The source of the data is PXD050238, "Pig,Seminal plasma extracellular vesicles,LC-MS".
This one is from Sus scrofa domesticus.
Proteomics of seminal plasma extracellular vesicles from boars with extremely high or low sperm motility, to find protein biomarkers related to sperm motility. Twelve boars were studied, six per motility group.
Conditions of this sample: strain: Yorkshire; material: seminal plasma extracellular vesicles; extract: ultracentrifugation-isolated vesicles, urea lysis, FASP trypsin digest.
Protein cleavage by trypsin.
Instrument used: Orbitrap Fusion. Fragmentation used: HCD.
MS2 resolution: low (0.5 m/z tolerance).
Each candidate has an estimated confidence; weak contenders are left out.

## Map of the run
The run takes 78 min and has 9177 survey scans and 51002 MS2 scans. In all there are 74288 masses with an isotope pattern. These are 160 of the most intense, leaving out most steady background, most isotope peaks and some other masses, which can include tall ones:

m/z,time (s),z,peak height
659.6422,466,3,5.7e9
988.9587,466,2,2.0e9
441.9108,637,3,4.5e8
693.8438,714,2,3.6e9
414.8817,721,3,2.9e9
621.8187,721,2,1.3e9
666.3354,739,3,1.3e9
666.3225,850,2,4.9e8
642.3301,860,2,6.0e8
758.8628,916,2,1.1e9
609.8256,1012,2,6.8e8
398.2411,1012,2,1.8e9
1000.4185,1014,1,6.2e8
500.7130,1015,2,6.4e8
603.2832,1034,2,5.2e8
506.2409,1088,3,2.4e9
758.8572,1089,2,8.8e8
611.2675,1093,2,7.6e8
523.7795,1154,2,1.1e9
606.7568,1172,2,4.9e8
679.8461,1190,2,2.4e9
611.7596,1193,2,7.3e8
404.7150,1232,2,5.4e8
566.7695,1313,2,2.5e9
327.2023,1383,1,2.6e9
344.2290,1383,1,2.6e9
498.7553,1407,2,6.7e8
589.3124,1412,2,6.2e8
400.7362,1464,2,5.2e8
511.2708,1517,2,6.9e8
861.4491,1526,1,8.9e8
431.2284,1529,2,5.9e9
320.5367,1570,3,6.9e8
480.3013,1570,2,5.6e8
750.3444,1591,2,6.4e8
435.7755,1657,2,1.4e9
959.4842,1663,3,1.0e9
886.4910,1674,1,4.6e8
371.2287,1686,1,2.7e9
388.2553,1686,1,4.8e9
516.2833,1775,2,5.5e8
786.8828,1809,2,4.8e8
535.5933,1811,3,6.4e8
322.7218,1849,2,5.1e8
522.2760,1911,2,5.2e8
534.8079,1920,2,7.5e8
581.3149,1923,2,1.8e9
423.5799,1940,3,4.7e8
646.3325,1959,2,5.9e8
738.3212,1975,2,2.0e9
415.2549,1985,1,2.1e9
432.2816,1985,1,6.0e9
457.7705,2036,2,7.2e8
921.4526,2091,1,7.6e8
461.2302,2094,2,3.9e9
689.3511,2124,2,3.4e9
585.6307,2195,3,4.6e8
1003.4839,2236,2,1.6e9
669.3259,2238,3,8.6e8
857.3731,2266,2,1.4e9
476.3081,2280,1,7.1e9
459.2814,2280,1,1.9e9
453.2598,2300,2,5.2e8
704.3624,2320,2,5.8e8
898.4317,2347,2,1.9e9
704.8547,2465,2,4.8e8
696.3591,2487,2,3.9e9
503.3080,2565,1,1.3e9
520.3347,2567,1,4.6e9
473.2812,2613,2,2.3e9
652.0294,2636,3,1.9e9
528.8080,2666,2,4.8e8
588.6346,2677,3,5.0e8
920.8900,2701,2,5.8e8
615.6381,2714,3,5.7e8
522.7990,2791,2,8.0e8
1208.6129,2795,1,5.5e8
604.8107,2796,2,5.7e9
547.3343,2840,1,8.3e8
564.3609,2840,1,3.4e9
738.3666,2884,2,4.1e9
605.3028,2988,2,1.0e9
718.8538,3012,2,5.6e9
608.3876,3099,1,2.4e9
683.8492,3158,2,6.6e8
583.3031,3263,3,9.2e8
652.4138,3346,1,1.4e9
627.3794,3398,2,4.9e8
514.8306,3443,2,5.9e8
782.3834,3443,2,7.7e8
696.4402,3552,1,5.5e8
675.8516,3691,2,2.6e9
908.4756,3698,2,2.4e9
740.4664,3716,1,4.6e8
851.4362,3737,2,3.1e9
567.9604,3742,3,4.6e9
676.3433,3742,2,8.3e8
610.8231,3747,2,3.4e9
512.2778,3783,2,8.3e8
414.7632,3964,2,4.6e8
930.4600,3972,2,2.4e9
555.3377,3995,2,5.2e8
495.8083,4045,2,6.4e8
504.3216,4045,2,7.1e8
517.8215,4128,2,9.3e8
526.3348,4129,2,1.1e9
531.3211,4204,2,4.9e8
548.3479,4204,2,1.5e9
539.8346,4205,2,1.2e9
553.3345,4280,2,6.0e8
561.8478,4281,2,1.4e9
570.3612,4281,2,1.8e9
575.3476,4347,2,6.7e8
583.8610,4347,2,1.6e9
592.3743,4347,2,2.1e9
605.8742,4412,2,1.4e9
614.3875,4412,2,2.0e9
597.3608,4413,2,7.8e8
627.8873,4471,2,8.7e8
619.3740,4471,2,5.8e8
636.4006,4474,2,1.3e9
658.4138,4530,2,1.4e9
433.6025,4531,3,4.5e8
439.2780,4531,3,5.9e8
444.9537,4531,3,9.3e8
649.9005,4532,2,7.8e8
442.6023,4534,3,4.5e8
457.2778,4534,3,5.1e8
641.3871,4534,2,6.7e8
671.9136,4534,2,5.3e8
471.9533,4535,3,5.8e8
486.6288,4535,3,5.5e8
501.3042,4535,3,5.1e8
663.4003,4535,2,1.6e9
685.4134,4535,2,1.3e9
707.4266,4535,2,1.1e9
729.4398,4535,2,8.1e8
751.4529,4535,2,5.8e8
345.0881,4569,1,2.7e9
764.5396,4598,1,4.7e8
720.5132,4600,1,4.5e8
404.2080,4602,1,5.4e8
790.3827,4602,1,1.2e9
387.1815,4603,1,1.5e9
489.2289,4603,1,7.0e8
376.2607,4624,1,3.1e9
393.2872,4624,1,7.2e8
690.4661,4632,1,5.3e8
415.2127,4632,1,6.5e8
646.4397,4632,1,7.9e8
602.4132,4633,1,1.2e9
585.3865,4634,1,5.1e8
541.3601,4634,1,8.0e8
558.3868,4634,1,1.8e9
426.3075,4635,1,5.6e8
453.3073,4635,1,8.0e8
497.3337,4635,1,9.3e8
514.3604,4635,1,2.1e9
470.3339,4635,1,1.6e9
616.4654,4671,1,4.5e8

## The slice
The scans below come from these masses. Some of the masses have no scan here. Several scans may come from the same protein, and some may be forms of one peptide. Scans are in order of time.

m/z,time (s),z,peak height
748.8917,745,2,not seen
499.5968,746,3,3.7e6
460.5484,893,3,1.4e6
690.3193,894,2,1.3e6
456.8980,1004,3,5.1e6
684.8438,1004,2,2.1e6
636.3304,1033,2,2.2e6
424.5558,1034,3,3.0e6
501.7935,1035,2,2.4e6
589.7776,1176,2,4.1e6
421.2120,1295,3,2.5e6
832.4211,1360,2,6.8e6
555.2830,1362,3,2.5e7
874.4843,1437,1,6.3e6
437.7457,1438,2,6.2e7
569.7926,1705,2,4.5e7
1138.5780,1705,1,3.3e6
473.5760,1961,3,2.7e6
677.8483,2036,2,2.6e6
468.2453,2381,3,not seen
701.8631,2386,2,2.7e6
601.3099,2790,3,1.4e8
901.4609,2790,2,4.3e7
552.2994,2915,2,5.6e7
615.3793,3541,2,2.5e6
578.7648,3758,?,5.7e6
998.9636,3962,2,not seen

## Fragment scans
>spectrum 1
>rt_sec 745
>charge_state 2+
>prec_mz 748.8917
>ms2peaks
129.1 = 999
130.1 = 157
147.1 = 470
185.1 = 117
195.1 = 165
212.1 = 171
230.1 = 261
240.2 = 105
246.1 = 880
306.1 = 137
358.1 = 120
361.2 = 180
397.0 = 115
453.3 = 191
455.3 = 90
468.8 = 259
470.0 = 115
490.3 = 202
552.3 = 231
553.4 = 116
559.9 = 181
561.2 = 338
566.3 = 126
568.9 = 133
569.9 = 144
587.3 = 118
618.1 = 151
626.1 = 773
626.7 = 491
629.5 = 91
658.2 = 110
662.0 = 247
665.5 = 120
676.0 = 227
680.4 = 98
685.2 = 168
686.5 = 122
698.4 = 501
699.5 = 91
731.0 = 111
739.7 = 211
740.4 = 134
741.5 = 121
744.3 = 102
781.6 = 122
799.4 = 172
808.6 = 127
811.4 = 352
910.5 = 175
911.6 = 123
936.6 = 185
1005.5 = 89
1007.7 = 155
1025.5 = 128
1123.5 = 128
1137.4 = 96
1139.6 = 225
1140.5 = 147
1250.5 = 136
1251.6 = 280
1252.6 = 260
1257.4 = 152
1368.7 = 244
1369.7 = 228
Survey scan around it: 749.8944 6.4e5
Peak assignments: 147.1 [y1], 246.1 [y2], 361.2 [y3], 490.3 [y4], 561.2 [y5], 698.4 [y6], 811.4 [y7], 910.5 [y8], 1025.5 [y9], 1139.6 [y10], 1368.7 [y12], 230.1 [b2], 358.1 [b3], 587.3 [b5], 799.4 [b7], 936.6 [b8], 1007.7 [b9], 1251.6 [b11], 626.7 [b11++], 129.1 [y1-H2O], 680.4 [y6-H2O], 1250.5 [y11-NH3], 212.1 [b2-H2O], 455.3 [b4-NH3], 676.0 [b12++ or y12-H2O++], 699.5 [y6 iso1], 911.6 [y8 iso1], 1140.5 [y10 iso1], 1252.6 [b11 iso1], 1369.7 [y12 iso1]
Best hit: KTQNDVLHAEN(+0.98)VK [confident, 99%]
Source protein: Radixin (RDX, P26044)

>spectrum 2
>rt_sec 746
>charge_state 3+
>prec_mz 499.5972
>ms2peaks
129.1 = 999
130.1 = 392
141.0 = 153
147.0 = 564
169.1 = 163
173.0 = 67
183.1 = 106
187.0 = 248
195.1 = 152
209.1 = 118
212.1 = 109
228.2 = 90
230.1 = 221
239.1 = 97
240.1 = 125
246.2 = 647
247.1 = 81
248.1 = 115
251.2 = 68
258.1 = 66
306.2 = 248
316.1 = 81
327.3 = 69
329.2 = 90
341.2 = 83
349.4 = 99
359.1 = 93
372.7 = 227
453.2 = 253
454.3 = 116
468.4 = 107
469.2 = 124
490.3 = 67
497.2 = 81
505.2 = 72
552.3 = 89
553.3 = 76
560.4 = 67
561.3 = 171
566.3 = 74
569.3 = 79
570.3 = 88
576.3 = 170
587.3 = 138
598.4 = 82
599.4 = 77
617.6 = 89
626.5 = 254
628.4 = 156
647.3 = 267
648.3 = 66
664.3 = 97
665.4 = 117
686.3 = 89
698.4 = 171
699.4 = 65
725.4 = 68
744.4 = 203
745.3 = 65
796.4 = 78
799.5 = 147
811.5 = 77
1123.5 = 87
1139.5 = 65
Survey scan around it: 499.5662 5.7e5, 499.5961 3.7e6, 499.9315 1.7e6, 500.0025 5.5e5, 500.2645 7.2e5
Same neutral mass as scan 1, at another charge and at about the same time. Shared peaks include that scan's b11++, y1, y2, y4, y5, y6, y7 and y10.
Peak assignments: 147.0 [y1], 246.2 [y2], 490.3 [y4], 561.3 [y5], 698.4 [y6], 811.5 [y7], 1139.5 [y10], 230.1 [b2], 587.3 [b5], 686.3 [b6], 799.5 [b7], 469.2 [b8++], 626.5 [b11++], 129.1 [y1-H2O], 212.1 [b2-H2O], 570.3 [y10++ or b5-NH3], 699.4 [y6 iso1]
Best hit: KTQNDVLHAEN(+0.98)VK [confident, 99%]
Source protein: Radixin (RDX, P26044)

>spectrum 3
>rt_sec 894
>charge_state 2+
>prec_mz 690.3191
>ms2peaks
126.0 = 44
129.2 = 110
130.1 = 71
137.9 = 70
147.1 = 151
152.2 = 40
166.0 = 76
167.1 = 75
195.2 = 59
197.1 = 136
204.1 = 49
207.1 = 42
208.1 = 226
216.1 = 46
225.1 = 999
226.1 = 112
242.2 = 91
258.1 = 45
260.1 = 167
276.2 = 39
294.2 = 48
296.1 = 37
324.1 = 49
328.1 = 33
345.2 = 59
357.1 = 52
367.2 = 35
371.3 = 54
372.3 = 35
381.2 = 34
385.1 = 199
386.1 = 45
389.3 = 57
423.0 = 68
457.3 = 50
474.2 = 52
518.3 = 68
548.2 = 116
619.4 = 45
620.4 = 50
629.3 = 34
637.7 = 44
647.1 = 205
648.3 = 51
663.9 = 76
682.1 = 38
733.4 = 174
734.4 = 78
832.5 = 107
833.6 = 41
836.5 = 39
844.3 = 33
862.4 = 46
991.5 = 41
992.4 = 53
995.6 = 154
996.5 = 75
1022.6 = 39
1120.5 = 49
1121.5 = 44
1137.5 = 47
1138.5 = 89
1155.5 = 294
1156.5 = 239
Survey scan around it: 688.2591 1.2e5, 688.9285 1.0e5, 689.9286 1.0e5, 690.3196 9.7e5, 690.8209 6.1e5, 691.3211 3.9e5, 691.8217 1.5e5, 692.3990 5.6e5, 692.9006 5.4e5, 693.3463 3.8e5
Peak assignments: 147.1 [y1], 260.1 [y2], 389.3 [y3], 518.3 [y4], 733.4 [y6], 832.5 [y7], 995.6 [y8], 1155.5 [y9], 225.1 [b2], 385.1 [b3], 548.2 [b4], 862.4 [b7], 991.5 [b8], 1120.5 [b9], 129.2 [y1-H2O], 242.2 [y2-H2O], 1137.5 [y9-H2O], 1138.5 [y9-NH3], 207.1 [b2-H2O], 844.3 [b7-H2O], 197.1 [a2], 357.1 [a3], 647.1 [b5 or y10++], 386.1 [b3 iso1], 833.6 [y7 iso1], 996.5 [y8 iso1], 1156.5 [y9 iso1]
Best hit: SHC(+57.02)YVSQEELK [confident, 99%]
Source protein: isopentenyl-diphosphate Delta-isomerase (LOC100625049, A0A8D1I6N1)

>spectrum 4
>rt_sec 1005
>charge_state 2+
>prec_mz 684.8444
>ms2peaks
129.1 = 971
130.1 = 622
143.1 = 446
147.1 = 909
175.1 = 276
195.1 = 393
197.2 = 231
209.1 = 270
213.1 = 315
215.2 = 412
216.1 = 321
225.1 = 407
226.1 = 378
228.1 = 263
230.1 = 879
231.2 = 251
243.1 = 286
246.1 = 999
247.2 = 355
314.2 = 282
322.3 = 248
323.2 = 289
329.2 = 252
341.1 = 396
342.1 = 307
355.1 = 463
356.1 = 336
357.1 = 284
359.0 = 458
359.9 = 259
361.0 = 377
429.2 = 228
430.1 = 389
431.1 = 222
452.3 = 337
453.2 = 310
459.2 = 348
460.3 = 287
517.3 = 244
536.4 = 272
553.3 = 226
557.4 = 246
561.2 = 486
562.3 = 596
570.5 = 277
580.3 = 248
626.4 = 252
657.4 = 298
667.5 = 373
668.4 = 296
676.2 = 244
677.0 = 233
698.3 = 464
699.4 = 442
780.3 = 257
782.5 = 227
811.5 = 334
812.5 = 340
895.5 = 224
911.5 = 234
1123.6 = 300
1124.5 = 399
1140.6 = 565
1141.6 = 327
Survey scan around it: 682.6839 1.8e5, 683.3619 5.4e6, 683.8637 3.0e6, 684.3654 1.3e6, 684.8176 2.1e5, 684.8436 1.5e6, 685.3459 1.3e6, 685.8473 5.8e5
Compared with scan 1, this peptide measures about 128.09 Da lighter. Recurring here: that scan's y1, y2, y3, y5, y6 and y7. Moved by the same mass: that scan's b3 to 230.1 (b2 here), b5 to 459.2 (b4 here), b11 to 1123.6 (b10 here).
Peak assignments: 147.1 [y1], 246.1 [y2], 361.0 [y3], 561.2 [y5], 698.3 [y6], 811.5 [y7], 570.5 [y10++], 230.1 [b2], 459.2 [b4], 1123.6 [b10], 129.1 [y1-H2O], 228.1 [y2-H2O], 213.1 [b2-NH3], 780.3 [a7]
Best hit: TQNDVLHAEN(+0.98)VK [confident, 98%]
Source protein: Radixin (RDX, P26044)

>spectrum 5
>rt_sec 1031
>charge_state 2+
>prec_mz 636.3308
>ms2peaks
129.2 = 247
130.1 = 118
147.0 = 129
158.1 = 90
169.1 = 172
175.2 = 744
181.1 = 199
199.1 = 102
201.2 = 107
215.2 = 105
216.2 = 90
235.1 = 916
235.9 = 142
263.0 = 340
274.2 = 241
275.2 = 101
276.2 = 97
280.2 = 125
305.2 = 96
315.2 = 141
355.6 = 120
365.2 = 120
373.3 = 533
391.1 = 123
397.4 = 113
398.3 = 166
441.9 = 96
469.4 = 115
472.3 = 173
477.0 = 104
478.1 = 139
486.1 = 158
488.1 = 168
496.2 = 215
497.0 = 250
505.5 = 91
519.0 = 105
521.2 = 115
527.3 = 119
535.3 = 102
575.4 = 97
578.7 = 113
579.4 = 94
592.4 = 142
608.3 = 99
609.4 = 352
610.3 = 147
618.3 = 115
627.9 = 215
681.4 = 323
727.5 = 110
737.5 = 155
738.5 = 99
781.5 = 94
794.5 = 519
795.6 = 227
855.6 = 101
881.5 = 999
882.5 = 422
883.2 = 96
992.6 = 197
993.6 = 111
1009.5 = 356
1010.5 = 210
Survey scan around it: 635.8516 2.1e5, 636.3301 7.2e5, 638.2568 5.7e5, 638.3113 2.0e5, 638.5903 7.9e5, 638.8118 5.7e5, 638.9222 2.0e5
Peak assignments: 175.2 [y1], 274.2 [y2], 373.3 [y3], 472.3 [y4], 609.4 [y5], 305.2 [y5++], 737.5 [y6], 794.5 [y7], 881.5 [y8], 1009.5 [y9], 505.5 [y9++], 263.0 [b2], 391.1 [b3], 478.1 [b4], 535.3 [b5], 158.1 [y1-NH3], 592.4 [y5-NH3], 235.1 [a2], 610.3 [y5 iso1], 795.6 [y7 iso1], 882.5 [y8 iso1], 1010.5 [y9 iso1]
Best hit: DFQSGQHVVVR [confident, 99%]
Source protein: Vesicle-fusing ATPase (NSF, A0A8D0MBL6)

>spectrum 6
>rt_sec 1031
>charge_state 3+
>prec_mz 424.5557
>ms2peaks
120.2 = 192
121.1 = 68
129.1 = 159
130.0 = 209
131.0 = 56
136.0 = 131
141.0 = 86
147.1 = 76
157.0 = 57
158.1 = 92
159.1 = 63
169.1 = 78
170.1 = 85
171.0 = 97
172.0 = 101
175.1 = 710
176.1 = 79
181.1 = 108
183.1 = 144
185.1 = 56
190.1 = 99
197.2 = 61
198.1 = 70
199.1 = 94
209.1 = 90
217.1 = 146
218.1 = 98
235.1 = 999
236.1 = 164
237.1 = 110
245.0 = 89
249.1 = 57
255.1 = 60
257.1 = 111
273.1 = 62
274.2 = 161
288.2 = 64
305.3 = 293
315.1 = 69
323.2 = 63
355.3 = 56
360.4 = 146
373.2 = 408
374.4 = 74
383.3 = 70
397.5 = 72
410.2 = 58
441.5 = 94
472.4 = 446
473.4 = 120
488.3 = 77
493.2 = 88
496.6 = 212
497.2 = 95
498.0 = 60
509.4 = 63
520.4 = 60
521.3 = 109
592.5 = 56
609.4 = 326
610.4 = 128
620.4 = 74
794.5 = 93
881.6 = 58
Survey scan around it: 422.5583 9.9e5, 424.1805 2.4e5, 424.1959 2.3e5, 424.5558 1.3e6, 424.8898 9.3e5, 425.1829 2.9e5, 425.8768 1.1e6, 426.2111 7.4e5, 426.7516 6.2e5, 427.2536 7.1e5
The same neutral mass as scan 5, in a different charge state and at about the same time. Shared peaks include that scan's y1, y2, y3, y4, y5, y5++, y7 and y8.
Peak assignments: 175.1 [y1], 274.2 [y2], 373.2 [y3], 472.4 [y4], 609.4 [y5], 305.3 [y5++], 794.5 [y7], 881.6 [y8], 158.1 [y1-NH3], 355.3 [y3-H2O], 245.0 [b2-H2O], 323.2 [b6-H2O++], 235.1 [a2], 441.5 [y8++ or b8-H2O++], 120.2 [immonium F], 374.4 [y3 iso1], 473.4 [y4 iso1], 610.4 [y5 iso1]
Best hit: DFQSGQHVVVR [confident, 99%]
Source protein: Vesicle-fusing ATPase (NSF, A0A8D0MBL6)

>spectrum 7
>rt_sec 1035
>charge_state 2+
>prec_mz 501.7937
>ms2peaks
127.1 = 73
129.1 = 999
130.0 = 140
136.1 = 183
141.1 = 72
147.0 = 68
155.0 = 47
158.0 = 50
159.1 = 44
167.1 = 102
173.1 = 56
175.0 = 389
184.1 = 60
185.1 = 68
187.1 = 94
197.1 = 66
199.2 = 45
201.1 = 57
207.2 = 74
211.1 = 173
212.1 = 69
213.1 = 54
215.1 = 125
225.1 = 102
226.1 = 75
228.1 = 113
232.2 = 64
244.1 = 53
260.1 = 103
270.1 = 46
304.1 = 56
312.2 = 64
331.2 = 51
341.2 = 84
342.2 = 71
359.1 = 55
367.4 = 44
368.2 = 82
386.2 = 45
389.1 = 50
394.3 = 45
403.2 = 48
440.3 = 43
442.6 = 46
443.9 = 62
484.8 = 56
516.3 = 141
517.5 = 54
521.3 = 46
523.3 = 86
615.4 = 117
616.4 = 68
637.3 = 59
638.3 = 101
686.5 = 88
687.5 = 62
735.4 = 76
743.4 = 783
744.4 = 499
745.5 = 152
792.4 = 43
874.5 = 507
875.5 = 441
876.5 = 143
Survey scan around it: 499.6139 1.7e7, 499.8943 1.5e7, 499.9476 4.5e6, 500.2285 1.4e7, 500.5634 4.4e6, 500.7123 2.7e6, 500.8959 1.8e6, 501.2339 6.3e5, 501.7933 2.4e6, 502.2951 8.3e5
Peak assignments: 175.0 [y1], 304.1 [y2], 403.2 [y3], 516.3 [y4], 615.4 [y5], 686.5 [y6], 743.4 [y7], 874.5 [y8], 260.1 [b2], 158.0 [y1-NH3], 386.2 [y3-NH3], 232.2 [a2], 517.5 [y4 iso1]
Best hit: KMGAVLVER [confident, 99%]
Source protein: Lipocalin/cytosolic fatty-acid binding domain-containing protein (A0A8D1IWR7)

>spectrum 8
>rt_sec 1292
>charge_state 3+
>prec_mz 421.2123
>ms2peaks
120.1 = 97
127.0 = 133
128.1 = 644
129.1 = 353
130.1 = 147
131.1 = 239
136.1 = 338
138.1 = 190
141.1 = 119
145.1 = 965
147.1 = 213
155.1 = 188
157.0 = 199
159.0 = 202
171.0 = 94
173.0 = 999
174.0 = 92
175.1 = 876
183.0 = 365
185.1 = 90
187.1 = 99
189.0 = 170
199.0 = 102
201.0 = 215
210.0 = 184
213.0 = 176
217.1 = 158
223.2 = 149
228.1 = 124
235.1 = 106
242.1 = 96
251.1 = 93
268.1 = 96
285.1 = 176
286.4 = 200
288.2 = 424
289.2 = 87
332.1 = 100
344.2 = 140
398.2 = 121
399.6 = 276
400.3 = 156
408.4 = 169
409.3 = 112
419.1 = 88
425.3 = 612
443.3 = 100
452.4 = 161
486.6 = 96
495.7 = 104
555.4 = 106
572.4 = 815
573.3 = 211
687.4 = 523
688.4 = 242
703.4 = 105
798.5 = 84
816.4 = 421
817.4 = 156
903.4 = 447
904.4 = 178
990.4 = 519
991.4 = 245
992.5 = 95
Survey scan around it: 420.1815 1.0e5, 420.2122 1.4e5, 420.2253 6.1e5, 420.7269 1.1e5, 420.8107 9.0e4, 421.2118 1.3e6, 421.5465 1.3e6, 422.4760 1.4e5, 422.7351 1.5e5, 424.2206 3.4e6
Peak assignments: 175.1 [y1], 288.2 [y2], 145.1 [y2++], 425.3 [y3], 572.4 [y4], 687.4 [y5], 344.2 [y5++], 816.4 [y6], 903.4 [y7], 452.4 [y7++], 990.4 [y8], 495.7 [y8++], 201.0 [b2], 419.1 [b8++], 173.0 [a2], 120.1 [immonium F], 573.3 [y4 iso1], 688.4 [y5 iso1], 817.4 [y6 iso1], 904.4 [y7 iso1], 991.4 [y8 iso1]
Best hit: VTASSEDFHIR [confident, 99%]
Source protein: Transporter (A0A8D1C7C8)

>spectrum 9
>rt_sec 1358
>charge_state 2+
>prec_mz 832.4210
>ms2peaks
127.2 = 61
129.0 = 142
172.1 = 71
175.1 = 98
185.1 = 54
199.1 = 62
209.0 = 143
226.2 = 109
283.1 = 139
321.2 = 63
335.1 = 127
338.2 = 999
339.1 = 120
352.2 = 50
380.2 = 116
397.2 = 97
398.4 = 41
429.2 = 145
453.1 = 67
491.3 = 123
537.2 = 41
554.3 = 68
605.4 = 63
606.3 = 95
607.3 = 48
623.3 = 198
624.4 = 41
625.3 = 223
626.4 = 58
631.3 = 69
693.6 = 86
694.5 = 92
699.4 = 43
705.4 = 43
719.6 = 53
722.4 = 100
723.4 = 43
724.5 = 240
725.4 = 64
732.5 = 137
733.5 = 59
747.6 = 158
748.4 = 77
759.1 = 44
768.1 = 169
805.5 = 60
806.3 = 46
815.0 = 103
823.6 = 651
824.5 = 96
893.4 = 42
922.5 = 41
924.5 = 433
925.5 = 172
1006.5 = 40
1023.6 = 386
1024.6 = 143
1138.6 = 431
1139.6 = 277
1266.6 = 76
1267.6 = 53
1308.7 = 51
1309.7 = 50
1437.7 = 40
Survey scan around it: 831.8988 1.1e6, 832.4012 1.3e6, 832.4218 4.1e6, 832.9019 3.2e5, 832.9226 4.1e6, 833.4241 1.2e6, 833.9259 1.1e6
Peak assignments: 175.1 [y1], 338.2 [y2], 453.1 [y3], 554.3 [y4], 625.3 [y5], 724.5 [y6], 924.5 [y8], 1023.6 [y9], 1138.6 [y10], 1266.6 [y11], 1437.7 [y13], 719.6 [y13++], 768.1 [y14++], 606.3 [b12++], 321.2 [y2-NH3], 537.2 [y4-NH3], 805.5 [y7-H2O], 1006.5 [y9-NH3], 209.0 [b2-H2O], 380.2 [b4-H2O], 623.3 [b6-H2O], 722.4 [b7-H2O], 922.5 [b9-H2O], 1308.7 [b13-H2O], 199.1 [a2], 624.4 [b6-H2O iso1], 626.4 [y5 iso1], 725.4 [y6 iso1], 925.5 [y8 iso1], 1024.6 [y9 iso1], 1139.6 [y10 iso1], 1267.6 [y11 iso1]
Best hit: EPGNKDVTVVATDYR [confident, 99%]
Source protein: Lipocalin/cytosolic fatty-acid binding domain-containing protein (A0A8D1IWR7)

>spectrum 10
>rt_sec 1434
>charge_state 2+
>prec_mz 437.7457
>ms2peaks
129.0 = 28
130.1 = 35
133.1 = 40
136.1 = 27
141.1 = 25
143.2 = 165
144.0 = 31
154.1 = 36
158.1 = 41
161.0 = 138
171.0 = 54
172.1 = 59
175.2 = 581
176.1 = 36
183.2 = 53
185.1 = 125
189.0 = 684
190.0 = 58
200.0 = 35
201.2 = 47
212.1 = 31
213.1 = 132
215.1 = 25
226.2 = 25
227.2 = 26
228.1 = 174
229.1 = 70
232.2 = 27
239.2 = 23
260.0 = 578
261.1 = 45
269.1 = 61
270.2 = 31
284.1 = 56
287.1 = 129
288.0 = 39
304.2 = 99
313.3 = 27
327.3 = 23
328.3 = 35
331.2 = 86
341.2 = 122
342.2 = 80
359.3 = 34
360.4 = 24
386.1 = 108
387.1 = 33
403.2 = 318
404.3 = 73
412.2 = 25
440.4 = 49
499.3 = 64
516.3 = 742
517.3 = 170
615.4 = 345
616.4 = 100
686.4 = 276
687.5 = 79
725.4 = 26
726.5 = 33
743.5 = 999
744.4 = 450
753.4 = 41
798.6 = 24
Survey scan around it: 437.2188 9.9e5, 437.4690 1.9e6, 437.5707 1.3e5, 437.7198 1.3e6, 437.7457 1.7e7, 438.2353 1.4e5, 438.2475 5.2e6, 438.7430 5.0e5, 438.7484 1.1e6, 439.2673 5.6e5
Relative to scan 7, the neutral mass is about 128.10 Da lighter. Shared peaks include that scan's y1, y2, y3, y4, y5, y6 and y7.
Peak assignments: 175.2 [y1], 304.2 [y2], 403.2 [y3], 516.3 [y4], 615.4 [y5], 686.4 [y6], 743.5 [y7], 189.0 [b2], 260.0 [b3], 359.3 [b4], 158.1 [y1-NH3], 287.1 [y2-NH3], 386.1 [y3-NH3], 499.3 [y4-NH3], 725.4 [y7-H2O], 726.5 [y7-NH3], 171.0 [b2-H2O], 341.2 [b4-H2O], 161.0 [a2], 331.2 [a4], 387.1 [y3-NH3 iso1], 404.3 [y3 iso1], 517.3 [y4 iso1], 616.4 [y5 iso1], 687.5 [y6 iso1], 744.4 [y7 iso1]
Best hit: MGAVLVER [confident, 99%]
Source protein: Lipocalin/cytosolic fatty-acid binding domain-containing protein (A0A8D1IWR7)

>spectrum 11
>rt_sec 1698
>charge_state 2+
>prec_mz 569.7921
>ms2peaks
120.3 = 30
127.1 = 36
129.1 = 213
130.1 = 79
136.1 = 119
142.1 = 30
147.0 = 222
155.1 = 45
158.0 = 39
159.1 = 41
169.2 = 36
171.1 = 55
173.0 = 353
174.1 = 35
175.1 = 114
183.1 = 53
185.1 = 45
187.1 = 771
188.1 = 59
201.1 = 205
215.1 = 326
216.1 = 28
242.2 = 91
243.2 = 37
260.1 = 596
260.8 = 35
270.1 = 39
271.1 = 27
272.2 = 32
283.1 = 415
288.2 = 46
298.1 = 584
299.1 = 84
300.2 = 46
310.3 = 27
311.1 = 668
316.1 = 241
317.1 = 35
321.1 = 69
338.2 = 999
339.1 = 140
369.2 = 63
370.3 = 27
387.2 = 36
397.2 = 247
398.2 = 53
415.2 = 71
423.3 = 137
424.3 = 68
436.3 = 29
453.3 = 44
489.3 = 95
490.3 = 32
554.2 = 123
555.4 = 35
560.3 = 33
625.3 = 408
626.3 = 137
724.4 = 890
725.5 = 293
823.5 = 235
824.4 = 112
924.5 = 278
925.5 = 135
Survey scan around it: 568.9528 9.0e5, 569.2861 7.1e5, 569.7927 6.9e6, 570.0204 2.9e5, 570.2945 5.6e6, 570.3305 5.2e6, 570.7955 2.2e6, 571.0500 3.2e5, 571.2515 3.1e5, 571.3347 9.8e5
Relative to scan 9, this peptide measures about 525.26 Da lighter. Shared peaks include that scan's y1, y2, y3, y4, y5, y6 and y8.
Peak assignments: 175.1 [y1], 338.2 [y2], 453.3 [y3], 554.2 [y4], 625.3 [y5], 724.4 [y6], 823.5 [y7], 924.5 [y8], 215.1 [b2], 316.1 [b3], 415.2 [b4], 158.0 [y1-NH3], 321.1 [y2-NH3], 298.1 [b3-H2O], 397.2 [b4-H2O], 187.1 [a2], 288.2 [a3], 387.2 [a4], 136.1 [immonium Y], 555.4 [y4 iso1], 626.3 [y5 iso1], 725.5 [y6 iso1], 824.4 [y7 iso1], 925.5 [y8 iso1]
Best hit: DVTVVATDYR [confident, 99%]
Source protein: Lipocalin/cytosolic fatty-acid binding domain-containing protein (A0A8D1IWR7)

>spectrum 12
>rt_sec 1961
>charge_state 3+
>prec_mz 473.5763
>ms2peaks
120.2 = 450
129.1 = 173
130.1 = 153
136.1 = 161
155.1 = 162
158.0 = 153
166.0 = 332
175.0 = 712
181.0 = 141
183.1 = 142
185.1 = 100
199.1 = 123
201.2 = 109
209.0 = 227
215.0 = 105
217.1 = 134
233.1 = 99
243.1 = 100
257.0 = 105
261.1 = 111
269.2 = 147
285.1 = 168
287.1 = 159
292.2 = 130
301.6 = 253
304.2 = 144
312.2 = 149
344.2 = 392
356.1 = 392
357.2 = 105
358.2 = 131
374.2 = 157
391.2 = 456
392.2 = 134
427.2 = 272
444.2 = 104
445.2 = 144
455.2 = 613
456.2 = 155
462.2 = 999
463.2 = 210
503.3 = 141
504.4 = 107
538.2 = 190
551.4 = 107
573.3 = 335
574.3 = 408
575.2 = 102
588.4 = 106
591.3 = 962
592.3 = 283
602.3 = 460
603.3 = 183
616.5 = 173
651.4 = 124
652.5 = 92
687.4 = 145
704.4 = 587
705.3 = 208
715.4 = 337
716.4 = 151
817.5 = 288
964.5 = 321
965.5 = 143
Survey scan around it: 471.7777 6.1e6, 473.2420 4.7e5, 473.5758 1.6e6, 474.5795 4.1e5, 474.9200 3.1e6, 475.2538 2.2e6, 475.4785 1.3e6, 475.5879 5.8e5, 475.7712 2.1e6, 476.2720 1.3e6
Peak assignments: 175.0 [y1], 304.2 [y2], 391.2 [y3], 462.2 [y4], 591.3 [y5], 704.4 [y6], 817.5 [y7], 964.5 [y8], 551.4 [y9++], 455.2 [b4], 602.3 [b5], 715.4 [b6], 358.2 [b6++], 287.1 [y2-NH3], 374.2 [y3-NH3], 444.2 [y4-H2O], 573.3 [y5-H2O], 427.2 [a4], 574.3 [y5-NH3 or a5], 120.2 [immonium F], 392.2 [y3 iso1], 456.2 [b4 iso1], 463.2 [y4 iso1], 592.3 [y5 iso1], 603.3 [b5 iso1], 705.3 [y6 iso1], 716.4 [b6 iso1], 965.5 [y8 iso1]
Best hit: VM(+15.99)AHFLLEASER [confident, 99%]
Source protein: Lipocalin/cytosolic fatty-acid binding domain-containing protein (A0A8D1IWR7)

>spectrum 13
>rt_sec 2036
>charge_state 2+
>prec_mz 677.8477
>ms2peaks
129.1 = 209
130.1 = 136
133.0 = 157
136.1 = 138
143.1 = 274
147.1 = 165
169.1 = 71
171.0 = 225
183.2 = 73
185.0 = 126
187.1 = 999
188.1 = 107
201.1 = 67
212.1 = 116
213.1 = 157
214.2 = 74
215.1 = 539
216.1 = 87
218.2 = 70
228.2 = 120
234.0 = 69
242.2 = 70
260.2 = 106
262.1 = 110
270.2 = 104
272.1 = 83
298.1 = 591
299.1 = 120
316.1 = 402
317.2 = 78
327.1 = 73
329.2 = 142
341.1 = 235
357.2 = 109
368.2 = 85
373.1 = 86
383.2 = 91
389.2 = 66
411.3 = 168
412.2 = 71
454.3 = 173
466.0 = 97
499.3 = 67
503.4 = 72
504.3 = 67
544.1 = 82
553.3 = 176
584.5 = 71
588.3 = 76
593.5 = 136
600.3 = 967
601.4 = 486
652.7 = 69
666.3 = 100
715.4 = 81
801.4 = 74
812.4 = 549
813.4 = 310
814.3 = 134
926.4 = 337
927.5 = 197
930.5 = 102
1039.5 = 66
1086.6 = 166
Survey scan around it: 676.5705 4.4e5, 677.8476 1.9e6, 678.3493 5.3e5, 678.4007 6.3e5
Peak assignments: 147.1 [y1], 260.2 [y2], 389.2 [y3], 503.4 [y4], 600.3 [y5], 715.4 [y6], 812.4 [y7], 926.4 [y8], 1039.5 [y9], 215.1 [b2], 316.1 [b3], 129.1 [y1-H2O], 242.2 [y2-H2O], 298.1 [b3-H2O], 411.3 [b4-H2O], 187.1 [a2], 601.4 [y5 iso1], 813.4 [y7 iso1], 927.5 [y8 iso1]
Best hit: DVTLNPDPNEIK [confident, 99%]
Source protein: isopentenyl-diphosphate Delta-isomerase (LOC100625049, A0A8D1I6N1)

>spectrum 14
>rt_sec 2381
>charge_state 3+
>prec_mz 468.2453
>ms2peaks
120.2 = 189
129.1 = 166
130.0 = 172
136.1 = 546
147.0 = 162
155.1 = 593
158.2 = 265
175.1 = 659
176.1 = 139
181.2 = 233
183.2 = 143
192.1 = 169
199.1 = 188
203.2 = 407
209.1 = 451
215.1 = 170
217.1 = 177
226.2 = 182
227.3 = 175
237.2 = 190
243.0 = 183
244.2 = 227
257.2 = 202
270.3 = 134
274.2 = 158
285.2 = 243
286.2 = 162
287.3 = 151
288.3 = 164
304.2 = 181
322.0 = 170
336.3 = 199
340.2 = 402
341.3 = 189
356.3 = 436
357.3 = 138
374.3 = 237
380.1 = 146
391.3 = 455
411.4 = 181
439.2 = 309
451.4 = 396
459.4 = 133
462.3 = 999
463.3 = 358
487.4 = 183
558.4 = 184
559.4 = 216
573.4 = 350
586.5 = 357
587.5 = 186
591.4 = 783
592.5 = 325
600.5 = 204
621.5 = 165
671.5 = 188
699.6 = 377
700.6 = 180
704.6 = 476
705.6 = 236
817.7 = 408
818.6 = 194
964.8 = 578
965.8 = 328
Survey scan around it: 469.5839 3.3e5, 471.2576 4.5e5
Relative to scan 12, the neutral mass is about 15.99 Da lighter. Recurring here: that scan's y1, y2, y3, y4, y5, y6, y7 and y8. Moved by the same mass: that scan's b4 to 439.2, b5 to 586.5, b6 to 699.6.
Peak assignments: 175.1 [y1], 304.2 [y2], 391.3 [y3], 462.3 [y4], 591.4 [y5], 704.6 [y6], 817.7 [y7], 964.8 [y8], 439.2 [b4], 586.5 [b5], 699.6 [b6], 374.3 [y3-NH3], 203.2 [a2], 411.4 [a4], 120.2 [immonium F], 463.3 [y4 iso1], 592.5 [y5 iso1], 700.6 [b6 iso1], 705.6 [y6 iso1], 818.6 [y7 iso1], 965.8 [y8 iso1]
Best hit: VMAHFLLEASER [confident, 99%]
Source protein: Lipocalin/cytosolic fatty-acid binding domain-containing protein (A0A8D1IWR7)

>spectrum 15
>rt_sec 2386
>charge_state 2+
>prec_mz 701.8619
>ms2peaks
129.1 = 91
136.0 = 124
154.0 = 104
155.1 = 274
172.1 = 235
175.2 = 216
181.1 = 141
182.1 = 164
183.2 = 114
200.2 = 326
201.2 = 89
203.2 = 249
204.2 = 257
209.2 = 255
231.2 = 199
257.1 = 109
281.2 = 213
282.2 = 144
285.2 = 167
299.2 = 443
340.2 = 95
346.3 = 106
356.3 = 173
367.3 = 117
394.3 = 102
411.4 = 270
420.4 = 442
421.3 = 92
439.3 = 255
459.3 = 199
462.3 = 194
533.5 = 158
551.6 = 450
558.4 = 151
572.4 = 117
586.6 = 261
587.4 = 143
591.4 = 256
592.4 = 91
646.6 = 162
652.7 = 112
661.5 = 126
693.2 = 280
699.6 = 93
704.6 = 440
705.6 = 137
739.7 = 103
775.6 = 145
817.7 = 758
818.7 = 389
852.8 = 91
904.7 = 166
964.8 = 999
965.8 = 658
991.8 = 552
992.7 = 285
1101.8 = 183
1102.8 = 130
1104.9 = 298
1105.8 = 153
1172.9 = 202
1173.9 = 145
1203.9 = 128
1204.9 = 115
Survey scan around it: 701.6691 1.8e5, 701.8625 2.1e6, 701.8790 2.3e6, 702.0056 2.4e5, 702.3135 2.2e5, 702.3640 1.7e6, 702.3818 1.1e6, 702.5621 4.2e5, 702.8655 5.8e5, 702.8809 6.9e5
The same neutral mass as scan 14, in a different charge state and at about the same time. Shared peaks include scan 14's b5, b6, y1, y4, y5, y6, y7 and y8.
Peak assignments: 175.2 [y1], 462.3 [y4], 591.4 [y5], 704.6 [y6], 817.7 [y7], 964.8 [y8], 1101.8 [y9], 551.6 [y9++], 1172.9 [y10], 652.7 [y11++], 231.2 [b2], 439.3 [b4], 586.6 [b5], 699.6 [b6], 203.2 [a2], 411.4 [a4], 558.4 [a5], 693.2 [p-H2O++], 592.4 [y5 iso1], 705.6 [y6 iso1], 818.7 [y7 iso1], 965.8 [y8 iso1], 1102.8 [y9 iso1], 1173.9 [y10 iso1]
Best hit: VMAHFLLEASER [confident, 99%]
Source protein: Lipocalin/cytosolic fatty-acid binding domain-containing protein (A0A8D1IWR7)

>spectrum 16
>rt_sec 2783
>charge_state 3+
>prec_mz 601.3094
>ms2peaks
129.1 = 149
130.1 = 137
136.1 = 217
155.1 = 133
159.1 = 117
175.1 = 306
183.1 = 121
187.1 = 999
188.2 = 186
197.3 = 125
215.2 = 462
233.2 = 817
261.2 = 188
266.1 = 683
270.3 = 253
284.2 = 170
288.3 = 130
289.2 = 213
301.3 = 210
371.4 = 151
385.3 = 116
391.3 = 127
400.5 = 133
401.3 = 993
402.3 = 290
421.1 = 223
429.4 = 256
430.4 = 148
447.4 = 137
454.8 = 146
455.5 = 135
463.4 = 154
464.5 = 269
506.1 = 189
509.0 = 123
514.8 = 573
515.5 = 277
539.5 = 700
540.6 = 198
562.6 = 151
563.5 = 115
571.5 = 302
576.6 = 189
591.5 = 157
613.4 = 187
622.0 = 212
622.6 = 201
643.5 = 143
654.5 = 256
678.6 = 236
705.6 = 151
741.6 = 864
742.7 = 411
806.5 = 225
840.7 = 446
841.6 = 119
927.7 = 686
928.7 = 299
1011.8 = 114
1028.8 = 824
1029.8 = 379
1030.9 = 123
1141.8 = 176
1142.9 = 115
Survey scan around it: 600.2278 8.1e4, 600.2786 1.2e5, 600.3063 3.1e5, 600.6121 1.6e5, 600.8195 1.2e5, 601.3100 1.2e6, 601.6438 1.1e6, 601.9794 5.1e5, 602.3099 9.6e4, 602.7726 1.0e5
Peak assignments: 175.1 [y1], 289.2 [y2], 539.5 [y4], 654.5 [y5], 741.6 [y6], 371.4 [y6++], 840.7 [y7], 421.1 [y7++], 927.7 [y8], 464.5 [y8++], 1028.8 [y9], 514.8 [y9++], 1141.8 [y10], 571.5 [y10++], 622.0 [y11++], 678.6 [y12++], 187.1 [b2], 284.2 [b3], 447.4 [b4], 385.3 [y3-NH3], 643.5 [b6-H2O], 429.4 [b4-H2O or b8-H2O++], 136.1 [immonium Y], 540.6 [y4 iso1], 742.7 [y6 iso1], 841.6 [y7 iso1], 928.7 [y8 iso1], 1029.8 [y9 iso1], 1142.9 [y10 iso1]
Best hit: EGPYLTLTSVSDHINR [confident, 99%]
Source protein: Lipocalin/cytosolic fatty-acid binding domain-containing protein (A0A8D1IWR7)

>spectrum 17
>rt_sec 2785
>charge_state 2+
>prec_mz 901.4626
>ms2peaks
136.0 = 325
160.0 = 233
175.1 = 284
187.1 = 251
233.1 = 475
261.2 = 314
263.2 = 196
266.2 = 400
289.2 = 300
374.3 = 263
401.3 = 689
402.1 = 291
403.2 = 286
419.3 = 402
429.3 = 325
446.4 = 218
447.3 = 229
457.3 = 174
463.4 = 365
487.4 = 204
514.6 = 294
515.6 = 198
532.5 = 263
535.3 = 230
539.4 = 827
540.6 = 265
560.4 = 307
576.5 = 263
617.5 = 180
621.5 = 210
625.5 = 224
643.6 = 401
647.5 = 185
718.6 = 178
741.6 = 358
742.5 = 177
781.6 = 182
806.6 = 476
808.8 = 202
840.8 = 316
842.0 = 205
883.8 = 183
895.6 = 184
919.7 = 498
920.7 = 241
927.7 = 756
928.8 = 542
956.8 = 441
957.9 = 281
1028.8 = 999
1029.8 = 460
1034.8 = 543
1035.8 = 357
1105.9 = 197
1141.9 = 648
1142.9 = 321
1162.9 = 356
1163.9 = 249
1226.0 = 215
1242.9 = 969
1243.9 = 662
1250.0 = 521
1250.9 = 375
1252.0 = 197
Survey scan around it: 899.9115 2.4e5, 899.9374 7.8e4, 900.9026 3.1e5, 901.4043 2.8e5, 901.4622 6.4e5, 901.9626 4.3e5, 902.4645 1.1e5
Same neutral mass as scan 16, in a different charge state and at about the same time. Recurring here: scan 16's y1, y2, y4, y6, y7, y8, y9 and y10.
Peak assignments: 175.1 [y1], 289.2 [y2], 539.4 [y4], 741.6 [y6], 840.8 [y7], 927.7 [y8], 1028.8 [y9], 1141.9 [y10], 1242.9 [y11], 808.8 [y14++], 187.1 [b2], 447.3 [b4], 560.4 [b5], 643.6 [b6-H2O], 532.5 [a5], 136.0 [immonium Y], 540.6 [y4 iso1], 742.5 [y6 iso1], 928.8 [y8 iso1], 1029.8 [y9 iso1], 1142.9 [y10 iso1], 1243.9 [y11 iso1]
Best hit: EGPYLTLTSVSDHINR [confident, 99%]
Source protein: Lipocalin/cytosolic fatty-acid binding domain-containing protein (A0A8D1IWR7)

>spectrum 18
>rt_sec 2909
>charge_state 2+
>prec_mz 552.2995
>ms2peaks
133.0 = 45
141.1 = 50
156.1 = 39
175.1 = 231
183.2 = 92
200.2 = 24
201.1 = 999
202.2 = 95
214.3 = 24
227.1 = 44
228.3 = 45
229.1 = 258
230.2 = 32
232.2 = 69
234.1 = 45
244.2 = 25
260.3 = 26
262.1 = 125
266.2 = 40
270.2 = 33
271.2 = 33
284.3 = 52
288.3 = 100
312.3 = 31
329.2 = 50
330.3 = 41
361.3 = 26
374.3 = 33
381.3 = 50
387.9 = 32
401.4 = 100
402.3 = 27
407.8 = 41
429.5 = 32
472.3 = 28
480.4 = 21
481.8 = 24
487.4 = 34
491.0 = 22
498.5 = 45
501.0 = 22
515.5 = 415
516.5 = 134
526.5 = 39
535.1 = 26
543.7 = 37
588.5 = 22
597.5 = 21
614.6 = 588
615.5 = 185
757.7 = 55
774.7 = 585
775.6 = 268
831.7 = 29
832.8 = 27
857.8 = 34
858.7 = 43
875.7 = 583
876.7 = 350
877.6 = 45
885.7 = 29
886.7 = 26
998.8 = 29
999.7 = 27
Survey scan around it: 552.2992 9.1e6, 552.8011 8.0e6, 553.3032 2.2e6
Peak assignments: 175.1 [y1], 288.3 [y2], 401.4 [y3], 515.5 [y4], 614.6 [y5], 774.7 [y6], 875.7 [y7], 229.1 [b2], 270.2 [y2-H2O], 498.5 [y4-NH3], 597.5 [y5-NH3], 312.3 [b3-H2O], 472.3 [b4-H2O], 201.1 [a2], 402.3 [y3 iso1], 516.5 [y4 iso1], 615.5 [y5 iso1], 775.6 [y6 iso1], 876.7 [y7 iso1]
Best hit: DLTC(+57.02)VNLLR [confident, 99%]
Source protein: Lipocalin/cytosolic fatty-acid binding domain-containing protein (A0A8D1IWR7)

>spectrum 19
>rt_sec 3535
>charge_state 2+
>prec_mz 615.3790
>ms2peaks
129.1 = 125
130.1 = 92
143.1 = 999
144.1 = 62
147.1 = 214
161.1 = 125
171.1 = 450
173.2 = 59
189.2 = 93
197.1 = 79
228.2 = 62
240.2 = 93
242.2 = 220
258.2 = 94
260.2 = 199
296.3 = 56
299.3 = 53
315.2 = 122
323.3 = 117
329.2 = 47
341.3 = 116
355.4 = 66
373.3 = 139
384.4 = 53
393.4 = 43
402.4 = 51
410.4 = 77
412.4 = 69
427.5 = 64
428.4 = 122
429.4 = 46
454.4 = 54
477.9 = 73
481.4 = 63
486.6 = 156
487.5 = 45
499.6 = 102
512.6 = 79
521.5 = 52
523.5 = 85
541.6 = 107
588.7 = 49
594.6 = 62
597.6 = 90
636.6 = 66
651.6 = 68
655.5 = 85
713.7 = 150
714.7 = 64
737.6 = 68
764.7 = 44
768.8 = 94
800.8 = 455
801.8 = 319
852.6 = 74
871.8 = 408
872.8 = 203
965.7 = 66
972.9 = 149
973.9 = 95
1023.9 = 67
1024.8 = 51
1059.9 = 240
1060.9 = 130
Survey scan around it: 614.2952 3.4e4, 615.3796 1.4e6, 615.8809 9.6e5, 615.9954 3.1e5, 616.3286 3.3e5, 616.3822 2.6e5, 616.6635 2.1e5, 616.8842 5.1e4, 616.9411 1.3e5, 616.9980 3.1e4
Peak assignments: 147.1 [y1], 260.2 [y2], 373.3 [y3], 486.6 [y4], 713.7 [y6], 800.8 [y7], 871.8 [y8], 972.9 [y9], 1059.9 [y10], 171.1 [b2], 258.2 [b3], 355.4 [y3-H2O], 597.6 [y5-NH3], 240.2 [b3-H2O], 341.3 [b4-H2O], 412.4 [b5-H2O], 499.6 [b6-H2O], 143.1 [a2], 402.4 [a5], 487.5 [y4 iso1], 714.7 [y6 iso1], 872.8 [y8 iso1], 973.9 [y9 iso1], 1060.9 [y10 iso1]
Best hit: GLSTASVQLLLK [confident, 99%]
Source protein: Lipocalin/cytosolic fatty-acid binding domain-containing protein (A0A8D1IWR7)

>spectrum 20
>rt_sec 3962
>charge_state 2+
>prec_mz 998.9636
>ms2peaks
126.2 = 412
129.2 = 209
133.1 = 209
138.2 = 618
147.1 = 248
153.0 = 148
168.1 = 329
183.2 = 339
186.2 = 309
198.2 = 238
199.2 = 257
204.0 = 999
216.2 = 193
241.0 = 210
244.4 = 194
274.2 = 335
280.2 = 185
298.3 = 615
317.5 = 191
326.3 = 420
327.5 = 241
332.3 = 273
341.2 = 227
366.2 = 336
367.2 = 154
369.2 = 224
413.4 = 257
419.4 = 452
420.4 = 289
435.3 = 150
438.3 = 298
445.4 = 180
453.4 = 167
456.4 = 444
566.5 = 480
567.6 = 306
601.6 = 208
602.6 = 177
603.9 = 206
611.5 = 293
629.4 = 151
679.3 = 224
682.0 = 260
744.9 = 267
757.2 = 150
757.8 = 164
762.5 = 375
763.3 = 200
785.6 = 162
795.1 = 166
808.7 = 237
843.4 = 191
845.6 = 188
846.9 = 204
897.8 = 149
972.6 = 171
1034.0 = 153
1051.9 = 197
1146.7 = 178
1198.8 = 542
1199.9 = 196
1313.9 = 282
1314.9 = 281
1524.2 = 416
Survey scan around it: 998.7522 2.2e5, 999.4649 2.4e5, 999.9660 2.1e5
Peak assignments: 147.1 [y1], 332.3 [y3], 419.4 [y4], 566.5 [y5], 808.7 [y7], 1051.9 [y9], 1198.8 [y10], 1313.9 [y11], 1524.2 [y13], 762.5 [y13++], 129.2 [y1-H2O], 298.3 [b3-H2O], 369.2 [b4-H2O], 456.4 [b5-H2O], 1199.9 [y10 iso1], 1314.9 [y11 iso1]
Best hit: EEGASPLDFENELFSNAK [confident, 99%]
Source protein: Vesicle-fusing ATPase (NSF, A0A8D0MBL6)

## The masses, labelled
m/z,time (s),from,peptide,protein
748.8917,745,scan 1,KTQNDVLHAEN(+0.98)VK,RDX
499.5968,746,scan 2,KTQNDVLHAEN(+0.98)VK,RDX
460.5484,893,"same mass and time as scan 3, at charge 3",SHC(+57.02)YVSQEELK,isopentenyl-diphosphate Delta-isomerase (A0A8D1I6N1)
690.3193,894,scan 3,SHC(+57.02)YVSQEELK,isopentenyl-diphosphate Delta-isomerase (A0A8D1I6N1)
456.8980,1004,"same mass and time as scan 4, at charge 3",TQNDVLHAEN(+0.98)VK,RDX
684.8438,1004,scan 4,TQNDVLHAEN(+0.98)VK,RDX
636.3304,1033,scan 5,DFQSGQHVVVR,NSF
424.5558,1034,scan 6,DFQSGQHVVVR,NSF
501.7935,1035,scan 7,KMGAVLVER,Lipocalin/cytosolic fatty-acid binding domain-containing protein (A0A8D1IWR7)
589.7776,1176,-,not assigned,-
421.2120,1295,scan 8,VTASSEDFHIR,Transporter (A0A8D1C7C8)
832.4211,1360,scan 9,EPGNKDVTVVATDYR,Lipocalin/cytosolic fatty-acid binding domain-containing protein (A0A8D1IWR7)
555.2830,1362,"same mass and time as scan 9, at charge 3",EPGNKDVTVVATDYR,Lipocalin/cytosolic fatty-acid binding domain-containing protein (A0A8D1IWR7)
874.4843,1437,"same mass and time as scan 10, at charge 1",MGAVLVER,Lipocalin/cytosolic fatty-acid binding domain-containing protein (A0A8D1IWR7)
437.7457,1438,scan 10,MGAVLVER,Lipocalin/cytosolic fatty-acid binding domain-containing protein (A0A8D1IWR7)
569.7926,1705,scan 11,DVTVVATDYR,Lipocalin/cytosolic fatty-acid binding domain-containing protein (A0A8D1IWR7)
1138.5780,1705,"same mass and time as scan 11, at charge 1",DVTVVATDYR,Lipocalin/cytosolic fatty-acid binding domain-containing protein (A0A8D1IWR7)
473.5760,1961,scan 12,VM(+15.99)AHFLLEASER,Lipocalin/cytosolic fatty-acid binding domain-containing protein (A0A8D1IWR7)
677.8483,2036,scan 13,DVTLNPDPNEIK,isopentenyl-diphosphate Delta-isomerase (A0A8D1I6N1)
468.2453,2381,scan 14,VMAHFLLEASER,Lipocalin/cytosolic fatty-acid binding domain-containing protein (A0A8D1IWR7)
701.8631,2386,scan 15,VMAHFLLEASER,Lipocalin/cytosolic fatty-acid binding domain-containing protein (A0A8D1IWR7)
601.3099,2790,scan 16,EGPYLTLTSVSDHINR,Lipocalin/cytosolic fatty-acid binding domain-containing protein (A0A8D1IWR7)
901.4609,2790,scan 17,EGPYLTLTSVSDHINR,Lipocalin/cytosolic fatty-acid binding domain-containing protein (A0A8D1IWR7)
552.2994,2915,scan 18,DLTC(+57.02)VNLLR,Lipocalin/cytosolic fatty-acid binding domain-containing protein (A0A8D1IWR7)
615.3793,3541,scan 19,GLSTASVQLLLK,Lipocalin/cytosolic fatty-acid binding domain-containing protein (A0A8D1IWR7)
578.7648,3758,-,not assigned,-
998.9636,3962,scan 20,EEGASPLDFENELFSNAK,NSF

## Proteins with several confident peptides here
- Scans 1, 2 and 4: 2 peptides of Radixin (RDX, P26044). These scans cover residues 544-556 of its 583 residues.
- Scans 3 and 13: 2 peptides of isopentenyl-diphosphate Delta-isomerase (LOC100625049, A0A8D1I6N1). These scans cover residues 241-263 of its 310 residues.
- Scans 5, 6 and 20: 2 peptides of Vesicle-fusing ATPase (NSF, A0A8D0MBL6). These scans cover residues 170-180 and 877-894 of its 894 residues.
- Scans 7, 9, 10, 11, 12, 14, 15, 16, 17, 18 and 19: 8 peptides of Lipocalin/cytosolic fatty-acid binding domain-containing protein (A0A8D1IWR7). These scans cover residues 56-80, 102-116 and 148-180 of its 180 residues.